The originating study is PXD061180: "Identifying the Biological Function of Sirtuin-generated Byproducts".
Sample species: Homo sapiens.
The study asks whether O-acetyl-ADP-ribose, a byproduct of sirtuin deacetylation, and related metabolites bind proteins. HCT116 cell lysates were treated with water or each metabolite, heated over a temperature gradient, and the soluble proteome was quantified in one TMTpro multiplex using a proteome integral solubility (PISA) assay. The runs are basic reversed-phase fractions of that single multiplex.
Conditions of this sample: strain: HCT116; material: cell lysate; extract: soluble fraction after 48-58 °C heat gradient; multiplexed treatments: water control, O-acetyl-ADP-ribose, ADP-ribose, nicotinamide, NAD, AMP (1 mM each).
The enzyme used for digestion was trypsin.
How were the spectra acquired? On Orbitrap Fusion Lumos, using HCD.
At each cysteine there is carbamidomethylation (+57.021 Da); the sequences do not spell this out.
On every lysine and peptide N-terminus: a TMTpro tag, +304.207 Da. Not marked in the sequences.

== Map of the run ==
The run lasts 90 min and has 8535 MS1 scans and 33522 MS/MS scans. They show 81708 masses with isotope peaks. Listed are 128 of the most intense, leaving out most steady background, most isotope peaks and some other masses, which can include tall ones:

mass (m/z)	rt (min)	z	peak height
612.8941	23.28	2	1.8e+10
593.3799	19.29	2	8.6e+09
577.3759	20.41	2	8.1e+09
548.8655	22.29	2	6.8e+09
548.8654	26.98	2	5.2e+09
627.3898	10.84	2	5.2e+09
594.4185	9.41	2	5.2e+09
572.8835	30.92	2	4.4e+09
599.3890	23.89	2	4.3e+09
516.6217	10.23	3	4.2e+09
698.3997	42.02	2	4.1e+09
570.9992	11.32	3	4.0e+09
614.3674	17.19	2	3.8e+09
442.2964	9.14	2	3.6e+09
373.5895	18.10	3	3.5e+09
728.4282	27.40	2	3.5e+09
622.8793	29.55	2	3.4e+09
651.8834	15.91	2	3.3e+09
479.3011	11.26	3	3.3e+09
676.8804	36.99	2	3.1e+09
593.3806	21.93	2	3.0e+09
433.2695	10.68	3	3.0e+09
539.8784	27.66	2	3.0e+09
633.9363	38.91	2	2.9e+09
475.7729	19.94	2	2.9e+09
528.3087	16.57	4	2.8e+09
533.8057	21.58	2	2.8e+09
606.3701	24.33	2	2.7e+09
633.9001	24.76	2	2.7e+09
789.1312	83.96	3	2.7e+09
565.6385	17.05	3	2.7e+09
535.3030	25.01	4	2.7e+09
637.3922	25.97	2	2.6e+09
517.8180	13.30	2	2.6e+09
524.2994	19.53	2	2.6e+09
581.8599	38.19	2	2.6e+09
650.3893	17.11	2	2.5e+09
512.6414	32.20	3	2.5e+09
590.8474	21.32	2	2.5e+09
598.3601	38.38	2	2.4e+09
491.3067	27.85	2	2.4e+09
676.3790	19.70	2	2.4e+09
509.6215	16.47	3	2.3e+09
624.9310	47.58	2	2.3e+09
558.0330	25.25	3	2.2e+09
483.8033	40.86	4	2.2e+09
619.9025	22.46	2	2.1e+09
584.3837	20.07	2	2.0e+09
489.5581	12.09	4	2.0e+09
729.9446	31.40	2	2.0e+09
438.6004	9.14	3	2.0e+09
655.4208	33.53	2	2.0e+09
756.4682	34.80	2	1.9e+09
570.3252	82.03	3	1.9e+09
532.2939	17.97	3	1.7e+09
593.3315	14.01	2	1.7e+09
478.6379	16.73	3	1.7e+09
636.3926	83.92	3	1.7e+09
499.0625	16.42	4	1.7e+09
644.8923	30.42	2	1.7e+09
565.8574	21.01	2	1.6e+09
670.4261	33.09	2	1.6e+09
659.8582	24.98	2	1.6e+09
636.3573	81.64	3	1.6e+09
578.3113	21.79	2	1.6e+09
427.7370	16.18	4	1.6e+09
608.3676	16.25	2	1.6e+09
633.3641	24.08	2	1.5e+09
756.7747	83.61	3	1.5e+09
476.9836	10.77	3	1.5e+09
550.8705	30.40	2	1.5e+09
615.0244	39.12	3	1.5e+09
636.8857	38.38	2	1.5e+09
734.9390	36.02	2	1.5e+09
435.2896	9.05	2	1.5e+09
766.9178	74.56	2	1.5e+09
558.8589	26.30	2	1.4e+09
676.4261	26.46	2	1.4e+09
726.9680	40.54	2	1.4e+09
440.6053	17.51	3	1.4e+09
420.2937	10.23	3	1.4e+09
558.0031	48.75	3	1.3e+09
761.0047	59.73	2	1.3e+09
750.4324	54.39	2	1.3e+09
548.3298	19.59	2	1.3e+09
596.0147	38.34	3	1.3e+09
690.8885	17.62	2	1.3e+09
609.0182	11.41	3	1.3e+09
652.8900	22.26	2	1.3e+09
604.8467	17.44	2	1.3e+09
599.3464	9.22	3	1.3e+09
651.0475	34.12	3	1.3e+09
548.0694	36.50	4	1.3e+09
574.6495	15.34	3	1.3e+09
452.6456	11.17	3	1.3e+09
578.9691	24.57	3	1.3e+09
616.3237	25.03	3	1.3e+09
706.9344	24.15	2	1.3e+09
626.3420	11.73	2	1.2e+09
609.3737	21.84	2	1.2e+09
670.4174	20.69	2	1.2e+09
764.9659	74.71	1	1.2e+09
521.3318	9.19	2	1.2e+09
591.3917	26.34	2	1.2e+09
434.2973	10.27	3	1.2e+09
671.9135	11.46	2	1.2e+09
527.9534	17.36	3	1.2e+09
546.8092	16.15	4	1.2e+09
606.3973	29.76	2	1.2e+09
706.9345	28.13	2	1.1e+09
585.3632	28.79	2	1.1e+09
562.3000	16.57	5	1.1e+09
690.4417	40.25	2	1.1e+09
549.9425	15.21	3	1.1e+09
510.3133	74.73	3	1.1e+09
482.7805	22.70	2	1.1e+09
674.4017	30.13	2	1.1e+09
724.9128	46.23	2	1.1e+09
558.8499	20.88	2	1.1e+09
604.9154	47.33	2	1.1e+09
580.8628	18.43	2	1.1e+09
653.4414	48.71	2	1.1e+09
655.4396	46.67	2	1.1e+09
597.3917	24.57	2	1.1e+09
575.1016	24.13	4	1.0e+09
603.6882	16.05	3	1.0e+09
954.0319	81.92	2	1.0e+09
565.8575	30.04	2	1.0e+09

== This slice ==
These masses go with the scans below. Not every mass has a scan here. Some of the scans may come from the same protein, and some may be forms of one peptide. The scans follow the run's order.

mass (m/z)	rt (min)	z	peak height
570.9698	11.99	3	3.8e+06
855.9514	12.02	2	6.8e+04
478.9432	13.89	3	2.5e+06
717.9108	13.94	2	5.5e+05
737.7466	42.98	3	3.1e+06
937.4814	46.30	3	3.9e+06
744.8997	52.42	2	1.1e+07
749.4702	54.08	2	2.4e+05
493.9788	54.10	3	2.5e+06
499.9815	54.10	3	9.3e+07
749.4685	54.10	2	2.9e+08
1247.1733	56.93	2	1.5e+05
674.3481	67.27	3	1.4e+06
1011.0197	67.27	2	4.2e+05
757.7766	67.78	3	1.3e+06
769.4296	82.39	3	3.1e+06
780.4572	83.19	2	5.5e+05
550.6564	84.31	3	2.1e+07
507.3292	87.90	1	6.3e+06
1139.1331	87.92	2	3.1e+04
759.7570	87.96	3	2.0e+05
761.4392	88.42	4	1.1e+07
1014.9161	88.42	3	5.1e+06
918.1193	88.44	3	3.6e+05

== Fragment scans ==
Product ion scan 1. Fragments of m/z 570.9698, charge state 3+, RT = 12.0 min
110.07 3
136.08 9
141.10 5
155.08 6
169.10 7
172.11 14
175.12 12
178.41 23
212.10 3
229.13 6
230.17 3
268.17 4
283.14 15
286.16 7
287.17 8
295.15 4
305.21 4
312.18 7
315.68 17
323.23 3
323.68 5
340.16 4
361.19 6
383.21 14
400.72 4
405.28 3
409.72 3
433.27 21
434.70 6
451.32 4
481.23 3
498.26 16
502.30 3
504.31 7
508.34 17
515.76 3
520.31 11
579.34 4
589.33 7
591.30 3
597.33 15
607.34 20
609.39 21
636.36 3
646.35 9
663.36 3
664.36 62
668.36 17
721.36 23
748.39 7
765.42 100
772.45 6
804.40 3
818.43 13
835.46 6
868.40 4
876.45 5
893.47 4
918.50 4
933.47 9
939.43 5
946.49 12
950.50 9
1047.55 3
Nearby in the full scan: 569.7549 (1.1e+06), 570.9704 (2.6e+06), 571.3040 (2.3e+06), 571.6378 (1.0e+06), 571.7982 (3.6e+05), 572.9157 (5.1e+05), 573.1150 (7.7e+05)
Suggested sequence: GAACGM[Oxidation]AYTGK (probable, 90%)
Source protein: Transketolase (TKT, P29401)
Fragment annotation: 451.32 = y1+, 508.34 = y2+, 609.39 = y3+, 772.45 = y4+, 1047.55 = y7+, 433.27 = b2+, 504.31 = b3+, 721.36 = b5+, 868.40 = b6+, 939.43 = b7+, 515.76 = y7-NH3++, 804.40 = b6-CH4SO+, 405.28 = a2+, 136.08 = Imm-Y, 305.21 = tag ion

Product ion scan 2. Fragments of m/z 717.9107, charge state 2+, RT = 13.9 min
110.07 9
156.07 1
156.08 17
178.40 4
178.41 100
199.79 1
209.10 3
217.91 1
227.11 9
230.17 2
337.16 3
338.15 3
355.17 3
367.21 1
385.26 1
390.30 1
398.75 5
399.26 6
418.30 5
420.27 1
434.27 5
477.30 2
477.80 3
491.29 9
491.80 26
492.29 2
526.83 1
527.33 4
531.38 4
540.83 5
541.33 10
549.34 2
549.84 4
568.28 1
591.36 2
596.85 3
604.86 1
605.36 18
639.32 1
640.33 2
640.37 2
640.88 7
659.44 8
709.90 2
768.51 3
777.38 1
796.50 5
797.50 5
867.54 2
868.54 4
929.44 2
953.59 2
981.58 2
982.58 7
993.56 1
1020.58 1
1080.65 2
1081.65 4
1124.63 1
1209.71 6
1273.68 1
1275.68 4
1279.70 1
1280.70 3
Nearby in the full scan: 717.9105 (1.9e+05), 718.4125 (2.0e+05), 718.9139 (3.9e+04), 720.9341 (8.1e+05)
Suggested sequence: LIQHANVQAH (confident, 99%)
Source protein: Syntaxin-binding protein 2 (STXBP2, Q15833)
Fragment annotation: 156.08 = y1+, 227.11 = y2+, 355.17 = y3+, 568.28 = y5+, 639.32 = y6+, 418.30 = b1+, 531.38 = b2+, 659.44 = b3+, 796.50 = b4+, 867.54 = b5+, 434.27 = b5++, 981.58 = b6+, 491.29 = b6++, 1080.65 = b7+, 540.83 = b7++, 604.86 = b8++, 640.37 = b9++, 209.10 = y2-H2O+, 337.16 = y3-H2O+, 338.15 = y3-NH3+, 390.30 = a1+, 768.51 = a4+, 953.59 = a6+, 110.07 = Imm-H

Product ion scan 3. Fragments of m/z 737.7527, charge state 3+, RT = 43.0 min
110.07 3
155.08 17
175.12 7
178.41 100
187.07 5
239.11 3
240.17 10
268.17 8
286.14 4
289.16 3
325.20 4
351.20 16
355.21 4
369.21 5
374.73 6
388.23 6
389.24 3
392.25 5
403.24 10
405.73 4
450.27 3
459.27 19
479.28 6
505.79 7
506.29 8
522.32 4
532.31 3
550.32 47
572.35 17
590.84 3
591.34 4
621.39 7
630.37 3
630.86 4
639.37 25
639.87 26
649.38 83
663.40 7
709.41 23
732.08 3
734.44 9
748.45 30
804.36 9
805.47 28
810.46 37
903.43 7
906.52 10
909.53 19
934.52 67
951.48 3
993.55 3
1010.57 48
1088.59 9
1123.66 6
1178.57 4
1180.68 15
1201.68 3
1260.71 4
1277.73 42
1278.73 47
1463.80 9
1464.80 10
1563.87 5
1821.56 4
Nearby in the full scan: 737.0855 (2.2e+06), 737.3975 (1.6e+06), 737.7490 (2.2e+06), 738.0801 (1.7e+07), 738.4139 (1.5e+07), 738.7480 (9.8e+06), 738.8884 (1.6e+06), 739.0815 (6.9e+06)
Suggested sequence: SSAVVGEPGITVTHLAVNR (confident, 99%)
Source protein: Transketolase (TKT, P29401)
Fragment annotation: 175.12 = y1+, 289.16 = y2+, 388.23 = y3+, 459.27 = y4+, 572.35 = y5+, 709.41 = y6+, 355.21 = y6++, 810.46 = y7+, 405.73 = y7++, 909.53 = y8+, 1010.57 = y9+, 505.79 = y9++, 1123.66 = y10+, 1180.68 = y11+, 590.84 = y11++, 1277.73 = y12+, 639.37 = y12++, 1463.80 = y14+, 392.25 = b1+, 479.28 = b2+, 550.32 = b3+, 649.38 = b4+, 748.45 = b5+, 805.47 = b6+, 934.52 = b7+, 1088.59 = b9+, 1201.68 = b10+, 993.55 = y9-NH3+, 1260.71 = y12-NH3+, 630.37 = y12-H2O++, 532.31 = b3-H2O+, 522.32 = a3+, 621.39 = a4+, 906.52 = a7+, 732.08 = prec-NH3+++, 155.08 = internal-PG, 187.07 = internal-GE, 239.11 = internal-TH, 268.17 = internal-PGI, 286.14 = internal-VGE, 369.21 = internal-PGIT, 110.07 = Imm-H, 506.29 = y9++ isotope, 591.34 = y11++ isotope, 630.86 = y12-H2O++ isotope, 639.87 = y12++ isotope, 1278.73 = y12+ isotope, 1464.80 = y14+ isotope

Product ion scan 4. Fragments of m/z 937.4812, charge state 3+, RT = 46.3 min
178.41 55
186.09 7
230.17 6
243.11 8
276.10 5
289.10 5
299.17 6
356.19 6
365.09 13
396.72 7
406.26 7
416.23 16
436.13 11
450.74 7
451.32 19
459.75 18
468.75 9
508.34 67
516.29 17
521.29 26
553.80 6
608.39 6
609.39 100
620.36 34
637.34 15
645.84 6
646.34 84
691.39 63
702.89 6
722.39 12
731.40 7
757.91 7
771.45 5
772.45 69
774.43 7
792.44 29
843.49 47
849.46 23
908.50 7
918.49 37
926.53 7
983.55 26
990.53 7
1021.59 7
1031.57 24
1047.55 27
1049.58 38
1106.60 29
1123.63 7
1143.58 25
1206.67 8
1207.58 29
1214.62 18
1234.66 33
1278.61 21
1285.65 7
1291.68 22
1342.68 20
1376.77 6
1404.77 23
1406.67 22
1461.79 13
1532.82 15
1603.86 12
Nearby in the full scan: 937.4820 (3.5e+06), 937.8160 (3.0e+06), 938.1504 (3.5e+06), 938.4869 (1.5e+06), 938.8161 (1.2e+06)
Against scan 1, this peptide measures about 1099.53 Da heavier. Shared peaks include scan 1's y1+, y2+, y3+, y4+ and y7+. Shifted by that mass: that scan's b2+ to 1532.82 (b14+ here), b3+ to 1603.86 (b15+ here).
Suggested sequence: TDVATGSLGQGLGAACGM[Oxidation]AYTGK (confident, 99%)
Source protein: Transketolase (TKT, P29401)
Fragment annotation: 451.32 = y1+, 508.34 = y2+, 609.39 = y3+, 772.45 = y4+, 843.49 = y5+, 990.53 = y6+, 1047.55 = y7+, 1207.58 = y8+, 1278.61 = y9+, 1406.67 = y11+, 406.26 = b1+, 521.29 = b2+, 620.36 = b3+, 691.39 = b4+, 792.44 = b5+, 849.46 = b6+, 1049.58 = b8+, 1106.60 = b9+, 1234.66 = b10+, 1291.68 = b11+, 1404.77 = b12+, 1461.79 = b13+, 1532.82 = b14+, 1603.86 = b15+, 926.53 = y6-CH4SO+, 983.55 = y7-CH4SO+, 1143.58 = y8-CH4SO+, 1214.62 = y9-CH4SO+, 1285.65 = y10-CH4SO+, 1342.68 = y11-CH4SO+, 774.43 = b5-H2O+, 918.49 = b7-H2O+, 1031.57 = b8-H2O+, 1021.59 = a8+, 1206.67 = a10+, 1376.77 = a12+, 186.09 = internal-GQ, 243.11 = internal-GQG, 276.10 = internal-GM[Oxidation]A, 289.10 = internal-ACG, 299.17 = internal-LGQ, 356.19 = internal-LGQG, 365.09 = internal-CGM[Oxidation], 436.13 = internal-ACGM[Oxidation]

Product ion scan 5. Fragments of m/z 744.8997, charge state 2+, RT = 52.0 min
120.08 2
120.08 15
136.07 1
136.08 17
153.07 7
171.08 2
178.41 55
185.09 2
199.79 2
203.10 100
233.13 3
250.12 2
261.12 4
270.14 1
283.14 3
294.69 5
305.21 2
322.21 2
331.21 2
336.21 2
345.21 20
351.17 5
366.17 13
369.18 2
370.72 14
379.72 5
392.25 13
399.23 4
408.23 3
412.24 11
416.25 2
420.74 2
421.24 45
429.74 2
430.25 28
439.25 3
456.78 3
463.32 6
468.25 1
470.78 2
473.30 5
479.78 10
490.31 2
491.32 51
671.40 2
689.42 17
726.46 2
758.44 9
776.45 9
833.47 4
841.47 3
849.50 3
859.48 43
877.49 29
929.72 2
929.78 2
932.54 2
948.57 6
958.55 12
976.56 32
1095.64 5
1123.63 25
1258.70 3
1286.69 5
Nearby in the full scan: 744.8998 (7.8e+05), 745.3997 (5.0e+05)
Suggested sequence: SVPTSTVFYPS (confident, 99%)
Source protein: Transketolase (TKT, P29401)
Fragment annotation: 203.10 = y2+, 366.17 = y3+, 392.25 = b1+, 491.32 = b2+, 689.42 = b4+, 776.45 = b5+, 877.49 = b6+, 976.56 = b7+, 1123.63 = b8+, 1286.69 = b9+, 185.09 = y2-H2O+, 473.30 = b2-H2O+, 671.40 = b4-H2O+, 758.44 = b5-H2O+, 859.48 = b6-H2O+, 958.55 = b7-H2O+, 463.32 = a2+, 849.50 = a6+, 948.57 = a7+, 1095.64 = a8+, 1258.70 = a9+, 233.13 = internal-YP-CO, 261.12 = internal-YP, 120.08 = Imm-F, 136.08 = Imm-Y, 305.21 = tag ion

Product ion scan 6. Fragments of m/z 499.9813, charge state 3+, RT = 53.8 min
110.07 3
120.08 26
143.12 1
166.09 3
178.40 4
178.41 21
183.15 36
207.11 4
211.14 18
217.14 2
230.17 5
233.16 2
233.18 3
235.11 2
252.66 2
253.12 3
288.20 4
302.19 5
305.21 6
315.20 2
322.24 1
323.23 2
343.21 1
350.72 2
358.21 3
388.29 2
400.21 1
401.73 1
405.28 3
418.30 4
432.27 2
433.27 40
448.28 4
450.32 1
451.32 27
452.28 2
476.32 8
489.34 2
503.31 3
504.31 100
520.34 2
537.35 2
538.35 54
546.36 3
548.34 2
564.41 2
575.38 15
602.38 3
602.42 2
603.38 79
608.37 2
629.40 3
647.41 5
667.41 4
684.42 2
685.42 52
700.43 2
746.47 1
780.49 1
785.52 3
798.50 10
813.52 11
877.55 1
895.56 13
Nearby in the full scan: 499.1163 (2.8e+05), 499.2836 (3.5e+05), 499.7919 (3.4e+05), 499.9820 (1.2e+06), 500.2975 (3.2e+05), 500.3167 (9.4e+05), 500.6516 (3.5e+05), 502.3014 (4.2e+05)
Suggested sequence: QAVPLFSK (confident, 99%)
Source protein: Apoptosis inhibitor 5 (API5, Q9BZZ5)
Fragment annotation: 451.32 = y1+, 538.35 = y2+, 685.42 = y3+, 343.21 = y3++, 798.50 = y4+, 895.56 = y5+, 448.28 = y5++, 433.27 = b1+, 504.31 = b2+, 603.38 = b3+, 700.43 = b4+, 813.52 = b5+, 520.34 = y2-H2O+, 667.41 = y3-H2O+, 780.49 = y4-H2O+, 877.55 = y5-H2O+, 405.28 = a1+, 476.32 = a2+, 575.38 = a3+, 785.52 = a5+, 183.15 = internal-PL-CO, 207.11 = internal-FS-CO, 211.14 = internal-PL, 235.11 = internal-FS, 358.21 = internal-PLF, 120.08 = Imm-F, 305.21 = tag ion

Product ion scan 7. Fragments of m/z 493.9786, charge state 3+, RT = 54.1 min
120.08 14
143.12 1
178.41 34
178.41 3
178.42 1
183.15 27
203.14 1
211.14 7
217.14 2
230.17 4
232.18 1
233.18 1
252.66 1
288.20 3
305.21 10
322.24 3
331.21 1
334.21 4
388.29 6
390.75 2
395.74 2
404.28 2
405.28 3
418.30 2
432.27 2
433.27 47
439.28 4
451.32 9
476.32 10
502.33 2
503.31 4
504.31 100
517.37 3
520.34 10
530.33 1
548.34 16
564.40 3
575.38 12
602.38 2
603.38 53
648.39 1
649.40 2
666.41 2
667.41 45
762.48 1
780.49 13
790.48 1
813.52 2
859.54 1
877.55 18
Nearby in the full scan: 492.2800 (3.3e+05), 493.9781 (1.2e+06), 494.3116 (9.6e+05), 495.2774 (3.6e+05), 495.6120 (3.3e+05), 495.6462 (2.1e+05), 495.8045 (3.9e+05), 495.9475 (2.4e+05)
Against scan 6, the neutral mass is about 18.01 Da lighter. Recurring here: scan 6's b1+, b2+, b3+, b5+ and y1+. Shifted by that mass, divided by the ion's charge: scan 6's y2+ to 520.34, y3+ to 667.41, y3++ to 334.21, y4+ to 780.49, y5+ to 877.55.
Suggested sequence: QAVPLFS[Dehydrated]K (probable, 90%)
Source protein: Apoptosis inhibitor 5 (API5, Q9BZZ5)
Fragment annotation: 451.32 = y1+, 520.34 = y2+, 667.41 = y3+, 334.21 = y3++, 780.49 = y4+, 390.75 = y4++, 877.55 = y5+, 439.28 = y5++, 433.27 = b1+, 504.31 = b2+, 603.38 = b3+, 813.52 = b5+, 502.33 = y2-H2O+, 649.40 = y3-H2O+, 762.48 = y4-H2O+, 859.54 = y5-H2O+, 405.28 = a1+, 476.32 = a2+, 575.38 = a3+, 183.15 = internal-PL-CO, 211.14 = internal-PL, 120.08 = Imm-F, 305.21 = tag ion

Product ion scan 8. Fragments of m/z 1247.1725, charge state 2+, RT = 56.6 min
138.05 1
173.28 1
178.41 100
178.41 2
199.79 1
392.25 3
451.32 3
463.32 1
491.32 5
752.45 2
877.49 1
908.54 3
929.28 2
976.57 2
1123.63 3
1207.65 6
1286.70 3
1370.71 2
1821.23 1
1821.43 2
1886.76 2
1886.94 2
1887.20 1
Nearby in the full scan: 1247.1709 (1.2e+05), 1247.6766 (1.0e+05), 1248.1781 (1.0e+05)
Compared with scan 5, the neutral mass is about 1004.55 Da heavier. The peaks in common include that scan's b1+, b2+, b6+, b7+, b8+ and b9+. Shifted by that mass: that scan's y2+ to 1207.65 (y9+ here), y3+ to 1370.71 (y10+ here).
Suggested sequence: SVPTSTVFYPSDGVATEK (confident, 99%)
Source protein: Transketolase (TKT, P29401)
Fragment annotation: 451.32 = y1+, 752.45 = y4+, 908.54 = y6+, 1207.65 = y9+, 1370.71 = y10+, 392.25 = b1+, 491.32 = b2+, 877.49 = b6+, 976.57 = b7+, 1123.63 = b8+, 1286.70 = b9+, 463.32 = a2+

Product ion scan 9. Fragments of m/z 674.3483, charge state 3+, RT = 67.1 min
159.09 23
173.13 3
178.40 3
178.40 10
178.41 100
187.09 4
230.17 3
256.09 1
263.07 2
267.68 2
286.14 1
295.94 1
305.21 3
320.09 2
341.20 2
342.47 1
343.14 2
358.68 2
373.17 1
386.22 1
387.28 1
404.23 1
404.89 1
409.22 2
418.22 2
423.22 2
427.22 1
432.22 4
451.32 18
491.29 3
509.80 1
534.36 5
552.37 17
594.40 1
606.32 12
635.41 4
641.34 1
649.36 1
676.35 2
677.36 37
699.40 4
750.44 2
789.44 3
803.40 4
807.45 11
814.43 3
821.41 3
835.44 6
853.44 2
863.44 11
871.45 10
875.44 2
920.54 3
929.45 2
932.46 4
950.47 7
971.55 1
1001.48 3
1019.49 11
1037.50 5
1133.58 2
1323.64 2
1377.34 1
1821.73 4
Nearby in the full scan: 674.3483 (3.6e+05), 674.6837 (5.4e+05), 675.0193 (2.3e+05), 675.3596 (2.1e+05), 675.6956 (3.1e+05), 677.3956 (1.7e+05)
Suggested sequence: WDAWSSLGDM[Oxidation]TK (confident, 99%)
Source protein: Acyl-CoA-binding domain-containing protein 5 (ACBD5, Q5T8D3)
Fragment annotation: 451.32 = y1+, 552.37 = y2+, 699.40 = y3+, 814.43 = y4+, 871.45 = y5+, 491.29 = b1+, 606.32 = b2+, 677.36 = b3+, 863.44 = b4+, 950.47 = b5+, 1037.50 = b6+, 534.36 = y2-H2O+, 267.68 = y2-H2O++, 635.41 = y3-CH4SO+, 341.20 = y3-H2O++, 807.45 = y5-CH4SO+, 853.44 = y5-H2O+, 427.22 = y5-H2O++, 920.54 = y6-CH4SO+, 932.46 = b5-H2O+, 1019.49 = b6-H2O+, 649.36 = a3+, 835.44 = a4+, 263.07 = internal-DM[Oxidation], 286.14 = internal-LGD, 320.09 = internal-GDM[Oxidation], 373.17 = internal-SLGD, 159.09 = Imm-W, 305.21 = tag ion

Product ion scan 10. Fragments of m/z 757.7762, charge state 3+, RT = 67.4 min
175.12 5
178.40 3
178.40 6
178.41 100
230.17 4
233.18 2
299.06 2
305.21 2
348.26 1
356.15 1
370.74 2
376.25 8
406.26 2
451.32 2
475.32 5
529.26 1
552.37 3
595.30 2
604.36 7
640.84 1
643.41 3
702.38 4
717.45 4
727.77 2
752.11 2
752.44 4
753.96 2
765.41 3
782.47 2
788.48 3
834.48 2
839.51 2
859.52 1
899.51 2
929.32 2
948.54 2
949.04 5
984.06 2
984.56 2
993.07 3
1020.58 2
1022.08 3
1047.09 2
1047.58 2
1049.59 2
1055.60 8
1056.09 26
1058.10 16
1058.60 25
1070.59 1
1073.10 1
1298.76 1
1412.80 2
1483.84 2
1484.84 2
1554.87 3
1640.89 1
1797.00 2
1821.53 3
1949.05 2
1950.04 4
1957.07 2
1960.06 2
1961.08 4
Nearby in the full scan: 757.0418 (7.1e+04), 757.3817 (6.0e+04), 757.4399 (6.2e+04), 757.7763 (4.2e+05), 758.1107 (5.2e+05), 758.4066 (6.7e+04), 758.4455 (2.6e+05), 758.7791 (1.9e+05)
Suggested sequence: AVELAANTKGICFIR (confident, 99%)
Source protein: Transketolase (TKT, P29401)
Fragment annotation: 175.12 = y1+, 595.30 = y4+, 765.41 = y6+, 1298.76 = y8+, 1412.80 = y9+, 1483.84 = y10+, 1554.87 = y11+, 834.48 = y12++, 1797.00 = y13+, 948.54 = y14++, 376.25 = b1+, 475.32 = b2+, 604.36 = b3+, 717.45 = b4+, 788.48 = b5+, 859.52 = b6+, 753.96 = b9++, 782.47 = b10++, 984.06 = b13-NH3++, 348.26 = a1+, 305.21 = tag ion, 949.04 = y14++ isotope, 984.56 = b13-NH3++ isotope, 1484.84 = y10+ isotope

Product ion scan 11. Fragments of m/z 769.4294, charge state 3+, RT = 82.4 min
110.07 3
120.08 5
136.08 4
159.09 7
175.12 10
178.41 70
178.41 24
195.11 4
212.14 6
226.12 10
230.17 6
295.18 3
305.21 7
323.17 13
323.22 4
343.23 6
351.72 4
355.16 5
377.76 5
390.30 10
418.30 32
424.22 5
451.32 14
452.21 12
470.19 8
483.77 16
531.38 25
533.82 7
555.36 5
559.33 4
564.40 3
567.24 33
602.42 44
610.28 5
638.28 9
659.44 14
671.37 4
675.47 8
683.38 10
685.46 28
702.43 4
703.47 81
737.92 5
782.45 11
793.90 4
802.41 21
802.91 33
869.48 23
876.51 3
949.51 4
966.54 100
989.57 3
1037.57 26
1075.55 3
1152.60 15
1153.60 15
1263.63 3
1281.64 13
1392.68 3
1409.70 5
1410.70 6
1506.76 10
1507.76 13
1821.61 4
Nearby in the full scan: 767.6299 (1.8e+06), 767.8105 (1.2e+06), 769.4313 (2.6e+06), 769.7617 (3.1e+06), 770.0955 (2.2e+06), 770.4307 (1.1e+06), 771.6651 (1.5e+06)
Suggested sequence: ILATPPQEDAPSVD[Dehydrated]IANIR (likely, 80%)
Source protein: Transketolase (TKT, P29401), if the peptide is right
Fragment annotation: 175.12 = y1+, 683.38 = y6+, 782.45 = y7+, 869.48 = y8+, 966.54 = y9+, 483.77 = y9++, 1037.57 = y10+, 1152.60 = y11+, 1281.64 = y12+, 1409.70 = y13+, 1506.76 = y14+, 802.41 = y15++, 418.30 = b1+, 531.38 = b2+, 602.42 = b3+, 703.47 = b4+, 949.51 = y9-NH3+, 1263.63 = y12-H2O+, 1392.68 = y13-NH3+, 685.46 = b4-H2O+, 390.30 = a1+, 675.47 = a4+, 195.11 = internal-PP, 226.12 = internal-PQ, 323.17 = internal-PPQ, 355.16 = internal-PQE, 424.22 = internal-TPPQ, 452.21 = internal-PPQE, 470.19 = internal-PQED, 567.24 = internal-PPQED, 638.28 = internal-PPQEDA, 305.21 = tag ion, 802.91 = y15++ isotope, 1153.60 = y11+ isotope, 1410.70 = y13+ isotope, 1507.76 = y14+ isotope

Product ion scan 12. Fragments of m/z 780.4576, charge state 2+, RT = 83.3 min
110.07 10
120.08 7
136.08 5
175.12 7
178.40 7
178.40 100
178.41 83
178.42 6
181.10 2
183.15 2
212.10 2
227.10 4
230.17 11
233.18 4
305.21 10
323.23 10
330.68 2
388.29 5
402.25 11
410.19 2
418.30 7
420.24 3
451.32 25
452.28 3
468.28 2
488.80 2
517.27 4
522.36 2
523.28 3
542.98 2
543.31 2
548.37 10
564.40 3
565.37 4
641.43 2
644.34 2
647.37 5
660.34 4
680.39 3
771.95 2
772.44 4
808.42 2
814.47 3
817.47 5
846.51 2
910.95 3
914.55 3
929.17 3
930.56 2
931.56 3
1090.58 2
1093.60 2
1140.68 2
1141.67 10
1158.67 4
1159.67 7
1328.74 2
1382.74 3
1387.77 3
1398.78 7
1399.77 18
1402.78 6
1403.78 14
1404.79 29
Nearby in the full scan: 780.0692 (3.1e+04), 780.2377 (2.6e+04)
Suggested sequence: DNLVAILDINR (probable, 90%)
Source protein: Transketolase (TKT, P29401)
Fragment annotation: 175.12 = y1+, 402.25 = y3+, 517.27 = y4+, 814.47 = y7+, 1140.68 = y10+, 420.24 = b1+, 647.37 = b3+, 817.47 = b5+, 930.56 = b6+, 1158.67 = b8+, 771.95 = prec-NH3++, 305.21 = tag ion, 931.56 = b6+ isotope

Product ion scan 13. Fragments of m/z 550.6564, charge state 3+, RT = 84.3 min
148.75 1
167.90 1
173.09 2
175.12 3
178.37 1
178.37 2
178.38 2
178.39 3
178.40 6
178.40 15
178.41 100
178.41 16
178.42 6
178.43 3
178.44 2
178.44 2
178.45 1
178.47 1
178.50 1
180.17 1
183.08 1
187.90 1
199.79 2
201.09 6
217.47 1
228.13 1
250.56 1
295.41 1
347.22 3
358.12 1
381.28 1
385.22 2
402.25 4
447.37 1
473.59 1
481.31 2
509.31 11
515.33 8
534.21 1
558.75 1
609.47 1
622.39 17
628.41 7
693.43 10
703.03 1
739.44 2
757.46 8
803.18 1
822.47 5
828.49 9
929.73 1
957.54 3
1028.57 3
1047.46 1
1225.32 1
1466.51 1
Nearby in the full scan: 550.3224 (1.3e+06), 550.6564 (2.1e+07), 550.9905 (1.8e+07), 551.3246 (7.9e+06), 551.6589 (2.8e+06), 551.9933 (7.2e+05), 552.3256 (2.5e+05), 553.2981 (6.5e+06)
Suggested sequence: GFLAEAELLNLR (confident, 99%)
Source protein: Transketolase (TKT, P29401)
Fragment annotation: 175.12 = y1+, 402.25 = y3+, 515.33 = y4+, 628.41 = y5+, 757.46 = y6+, 828.49 = y7+, 957.54 = y8+, 1028.57 = y9+, 509.31 = b2+, 622.39 = b3+, 693.43 = b4+, 822.47 = b5+, 385.22 = y3-NH3+, 739.44 = y6-H2O+, 481.31 = a2+

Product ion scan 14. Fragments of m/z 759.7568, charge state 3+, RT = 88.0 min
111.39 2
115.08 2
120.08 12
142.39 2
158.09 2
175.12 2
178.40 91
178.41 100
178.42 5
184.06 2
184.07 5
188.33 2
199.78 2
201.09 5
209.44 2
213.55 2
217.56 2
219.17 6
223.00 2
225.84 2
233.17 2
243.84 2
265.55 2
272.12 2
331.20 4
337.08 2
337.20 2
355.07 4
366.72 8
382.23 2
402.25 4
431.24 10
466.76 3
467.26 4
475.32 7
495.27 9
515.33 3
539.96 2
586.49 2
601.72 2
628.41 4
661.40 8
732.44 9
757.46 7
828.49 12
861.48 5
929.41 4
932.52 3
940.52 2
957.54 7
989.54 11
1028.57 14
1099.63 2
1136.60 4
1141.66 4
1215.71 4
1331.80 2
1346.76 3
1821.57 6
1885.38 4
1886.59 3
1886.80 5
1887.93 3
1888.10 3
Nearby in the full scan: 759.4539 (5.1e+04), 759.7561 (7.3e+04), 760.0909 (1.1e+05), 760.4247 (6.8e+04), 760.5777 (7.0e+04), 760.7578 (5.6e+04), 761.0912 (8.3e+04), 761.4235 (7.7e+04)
Against scan 13, the neutral mass is about 627.30 Da heavier. The peaks in common include that scan's y1+, y3+, y4+, y5+, y6+, y7+, y8+ and y9+. Moved by the same mass: scan 13's b2+ to 1136.60 (b8+ here).
Suggested sequence: AVWAEAGFLAEAELLNLR (confident, 99%)
Source protein: Transketolase (TKT, P29401)
Fragment annotation: 175.12 = y1+, 402.25 = y3+, 515.33 = y4+, 628.41 = y5+, 757.46 = y6+, 828.49 = y7+, 957.54 = y8+, 1028.57 = y9+, 1141.66 = y10+, 475.32 = b2+, 661.40 = b3+, 732.44 = b4+, 861.48 = b5+, 932.52 = b6+, 989.54 = b7+, 1136.60 = b8+, 158.09 = y1-NH3+, 272.12 = internal-AEA, 120.08 = Imm-F

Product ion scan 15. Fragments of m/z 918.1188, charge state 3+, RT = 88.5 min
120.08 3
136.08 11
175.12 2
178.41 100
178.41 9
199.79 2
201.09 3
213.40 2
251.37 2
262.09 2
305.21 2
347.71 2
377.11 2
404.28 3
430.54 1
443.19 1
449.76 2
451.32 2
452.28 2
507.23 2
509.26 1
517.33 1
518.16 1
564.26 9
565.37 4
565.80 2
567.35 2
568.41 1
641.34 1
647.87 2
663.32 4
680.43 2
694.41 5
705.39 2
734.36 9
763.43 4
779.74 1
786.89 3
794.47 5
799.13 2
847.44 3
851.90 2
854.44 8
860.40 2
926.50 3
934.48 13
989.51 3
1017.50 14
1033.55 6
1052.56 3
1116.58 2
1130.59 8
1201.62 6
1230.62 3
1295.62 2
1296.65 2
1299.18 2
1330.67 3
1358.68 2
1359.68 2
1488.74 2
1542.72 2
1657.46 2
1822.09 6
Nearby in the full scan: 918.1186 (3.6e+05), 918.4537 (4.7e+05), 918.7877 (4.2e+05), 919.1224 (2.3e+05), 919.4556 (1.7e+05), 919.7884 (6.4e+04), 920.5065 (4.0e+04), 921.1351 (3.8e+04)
Suggested sequence: FIECYIAEQNM[Oxidation]VSIAVGCATR (confident, 99%)
Source protein: Transketolase (TKT, P29401)
Fragment annotation: 175.12 = y1+, 507.23 = y4+, 564.26 = y5+, 663.32 = y6+, 734.36 = y7+, 847.44 = y8+, 934.48 = y9+, 1033.55 = y10+, 452.28 = b1+, 565.37 = b2+, 694.41 = b3+, 854.44 = b4+, 1017.50 = b5+, 1130.59 = b6+, 1201.62 = b7+, 1330.67 = b8+, 1116.58 = y11-CH4SO+, 1230.62 = y12-CH4SO+, 1358.68 = y13-CH4SO+, 989.51 = a5+, 443.19 = internal-AEQN, 120.08 = Imm-F, 136.08 = Imm-Y, 305.21 = tag ion, 1359.68 = y13-CH4SO+ isotope

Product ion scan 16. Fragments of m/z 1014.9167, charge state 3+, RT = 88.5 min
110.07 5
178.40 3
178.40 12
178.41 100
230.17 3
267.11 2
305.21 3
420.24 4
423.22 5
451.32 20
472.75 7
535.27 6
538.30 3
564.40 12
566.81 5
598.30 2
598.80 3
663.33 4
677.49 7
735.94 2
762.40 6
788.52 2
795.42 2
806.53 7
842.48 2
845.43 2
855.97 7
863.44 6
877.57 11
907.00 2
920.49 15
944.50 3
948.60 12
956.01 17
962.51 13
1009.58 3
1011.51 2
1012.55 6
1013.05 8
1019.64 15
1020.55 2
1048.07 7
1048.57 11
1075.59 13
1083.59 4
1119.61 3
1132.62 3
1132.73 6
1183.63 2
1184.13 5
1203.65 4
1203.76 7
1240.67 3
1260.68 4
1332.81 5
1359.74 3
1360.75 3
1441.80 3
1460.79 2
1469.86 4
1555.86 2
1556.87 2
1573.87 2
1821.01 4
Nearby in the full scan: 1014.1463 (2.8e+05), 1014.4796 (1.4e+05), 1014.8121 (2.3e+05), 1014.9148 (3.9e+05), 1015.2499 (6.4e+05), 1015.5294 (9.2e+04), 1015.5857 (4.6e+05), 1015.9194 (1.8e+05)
Suggested sequence: DDQVTVIGAGVTLHEALAAAELLK (confident, 99%)
Source protein: Transketolase (TKT, P29401)
Fragment annotation: 451.32 = y1+, 564.40 = y2+, 677.49 = y3+, 806.53 = y4+, 877.57 = y5+, 948.60 = y6+, 1019.64 = y7+, 1132.73 = y8+, 1203.76 = y9+, 1332.81 = y10+, 1469.86 = y11+, 420.24 = b1+, 535.27 = b2+, 663.33 = b3+, 762.40 = b4+, 863.44 = b5+, 962.51 = b6+, 1075.59 = b7+, 1132.62 = b8+, 1203.65 = b9+, 1260.68 = b10+, 1359.74 = b11+, 1460.79 = b12+, 1573.87 = b13+, 855.97 = b14++, 920.49 = b15++, 956.01 = b16++, 1012.55 = b17++, 1048.07 = b18++, 1083.59 = b19++, 1183.63 = b21++, 788.52 = y4-H2O+, 845.43 = b5-H2O+, 944.50 = b6-H2O+, 1555.86 = b13-H2O+, 267.11 = internal-HE, 110.07 = Imm-H, 305.21 = tag ion, 1013.05 = b17++ isotope, 1048.57 = b18++ isotope, 1184.13 = b21++ isotope, 1360.75 = b11+ isotope, 1556.87 = b13-H2O+ isotope

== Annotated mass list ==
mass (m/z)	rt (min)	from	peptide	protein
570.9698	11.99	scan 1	GAACGM[Oxidation]AYTGK	TKT
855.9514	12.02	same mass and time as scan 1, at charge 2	GAACGM[Oxidation]AYTGK	TKT
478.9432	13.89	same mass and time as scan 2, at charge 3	LIQHANVQAH	STXBP2
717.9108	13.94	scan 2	LIQHANVQAH	STXBP2
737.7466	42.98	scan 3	SSAVVGEPGITVTHLAVNR	TKT
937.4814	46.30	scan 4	TDVATGSLGQGLGAACGM[Oxidation]AYTGK	TKT
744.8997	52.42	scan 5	SVPTSTVFYPS	TKT
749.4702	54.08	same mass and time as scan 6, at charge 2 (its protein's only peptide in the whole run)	QAVPLFSK	API5 (rests on one peptide)
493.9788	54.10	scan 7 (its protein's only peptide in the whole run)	QAVPLFS[Dehydrated]K	API5 (rests on one peptide)
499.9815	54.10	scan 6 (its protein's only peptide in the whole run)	QAVPLFSK	API5 (rests on one peptide)
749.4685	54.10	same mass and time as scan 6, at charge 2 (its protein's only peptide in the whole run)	QAVPLFSK	API5 (rests on one peptide)
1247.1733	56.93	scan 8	SVPTSTVFYPSDGVATEK	TKT
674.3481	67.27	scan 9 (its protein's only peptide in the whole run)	WDAWSSLGDM[Oxidation]TK	ACBD5 (rests on one peptide)
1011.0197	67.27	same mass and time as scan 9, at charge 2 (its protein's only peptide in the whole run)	WDAWSSLGDM[Oxidation]TK	ACBD5 (rests on one peptide)
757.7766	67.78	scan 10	AVELAANTKGICFIR	TKT
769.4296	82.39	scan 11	ILATPPQEDAPSVD[Dehydrated]IANIR (uncertain)	TKT, if the peptide is right
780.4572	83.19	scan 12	DNLVAILDINR	TKT
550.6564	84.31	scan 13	GFLAEAELLNLR	TKT
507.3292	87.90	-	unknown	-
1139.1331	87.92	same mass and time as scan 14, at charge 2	AVWAEAGFLAEAELLNLR	TKT
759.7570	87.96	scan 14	AVWAEAGFLAEAELLNLR	TKT
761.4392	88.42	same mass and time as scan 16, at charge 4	DDQVTVIGAGVTLHEALAAAELLK	TKT
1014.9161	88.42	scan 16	DDQVTVIGAGVTLHEALAAAELLK	TKT
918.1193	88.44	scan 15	FIECYIAEQNM[Oxidation]VSIAVGCATR	TKT

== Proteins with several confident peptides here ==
- Scans 1, 3, 4, 5, 8, 10, 12, 13, 14, 15 and 16: 11 peptides of Transketolase (TKT, P29401). These scans cover residues 84-101, 118-140, 176-186, 359-379, 439-471, 500-523 and 573-591 of its 623 residues. Scan 11 may belong here too.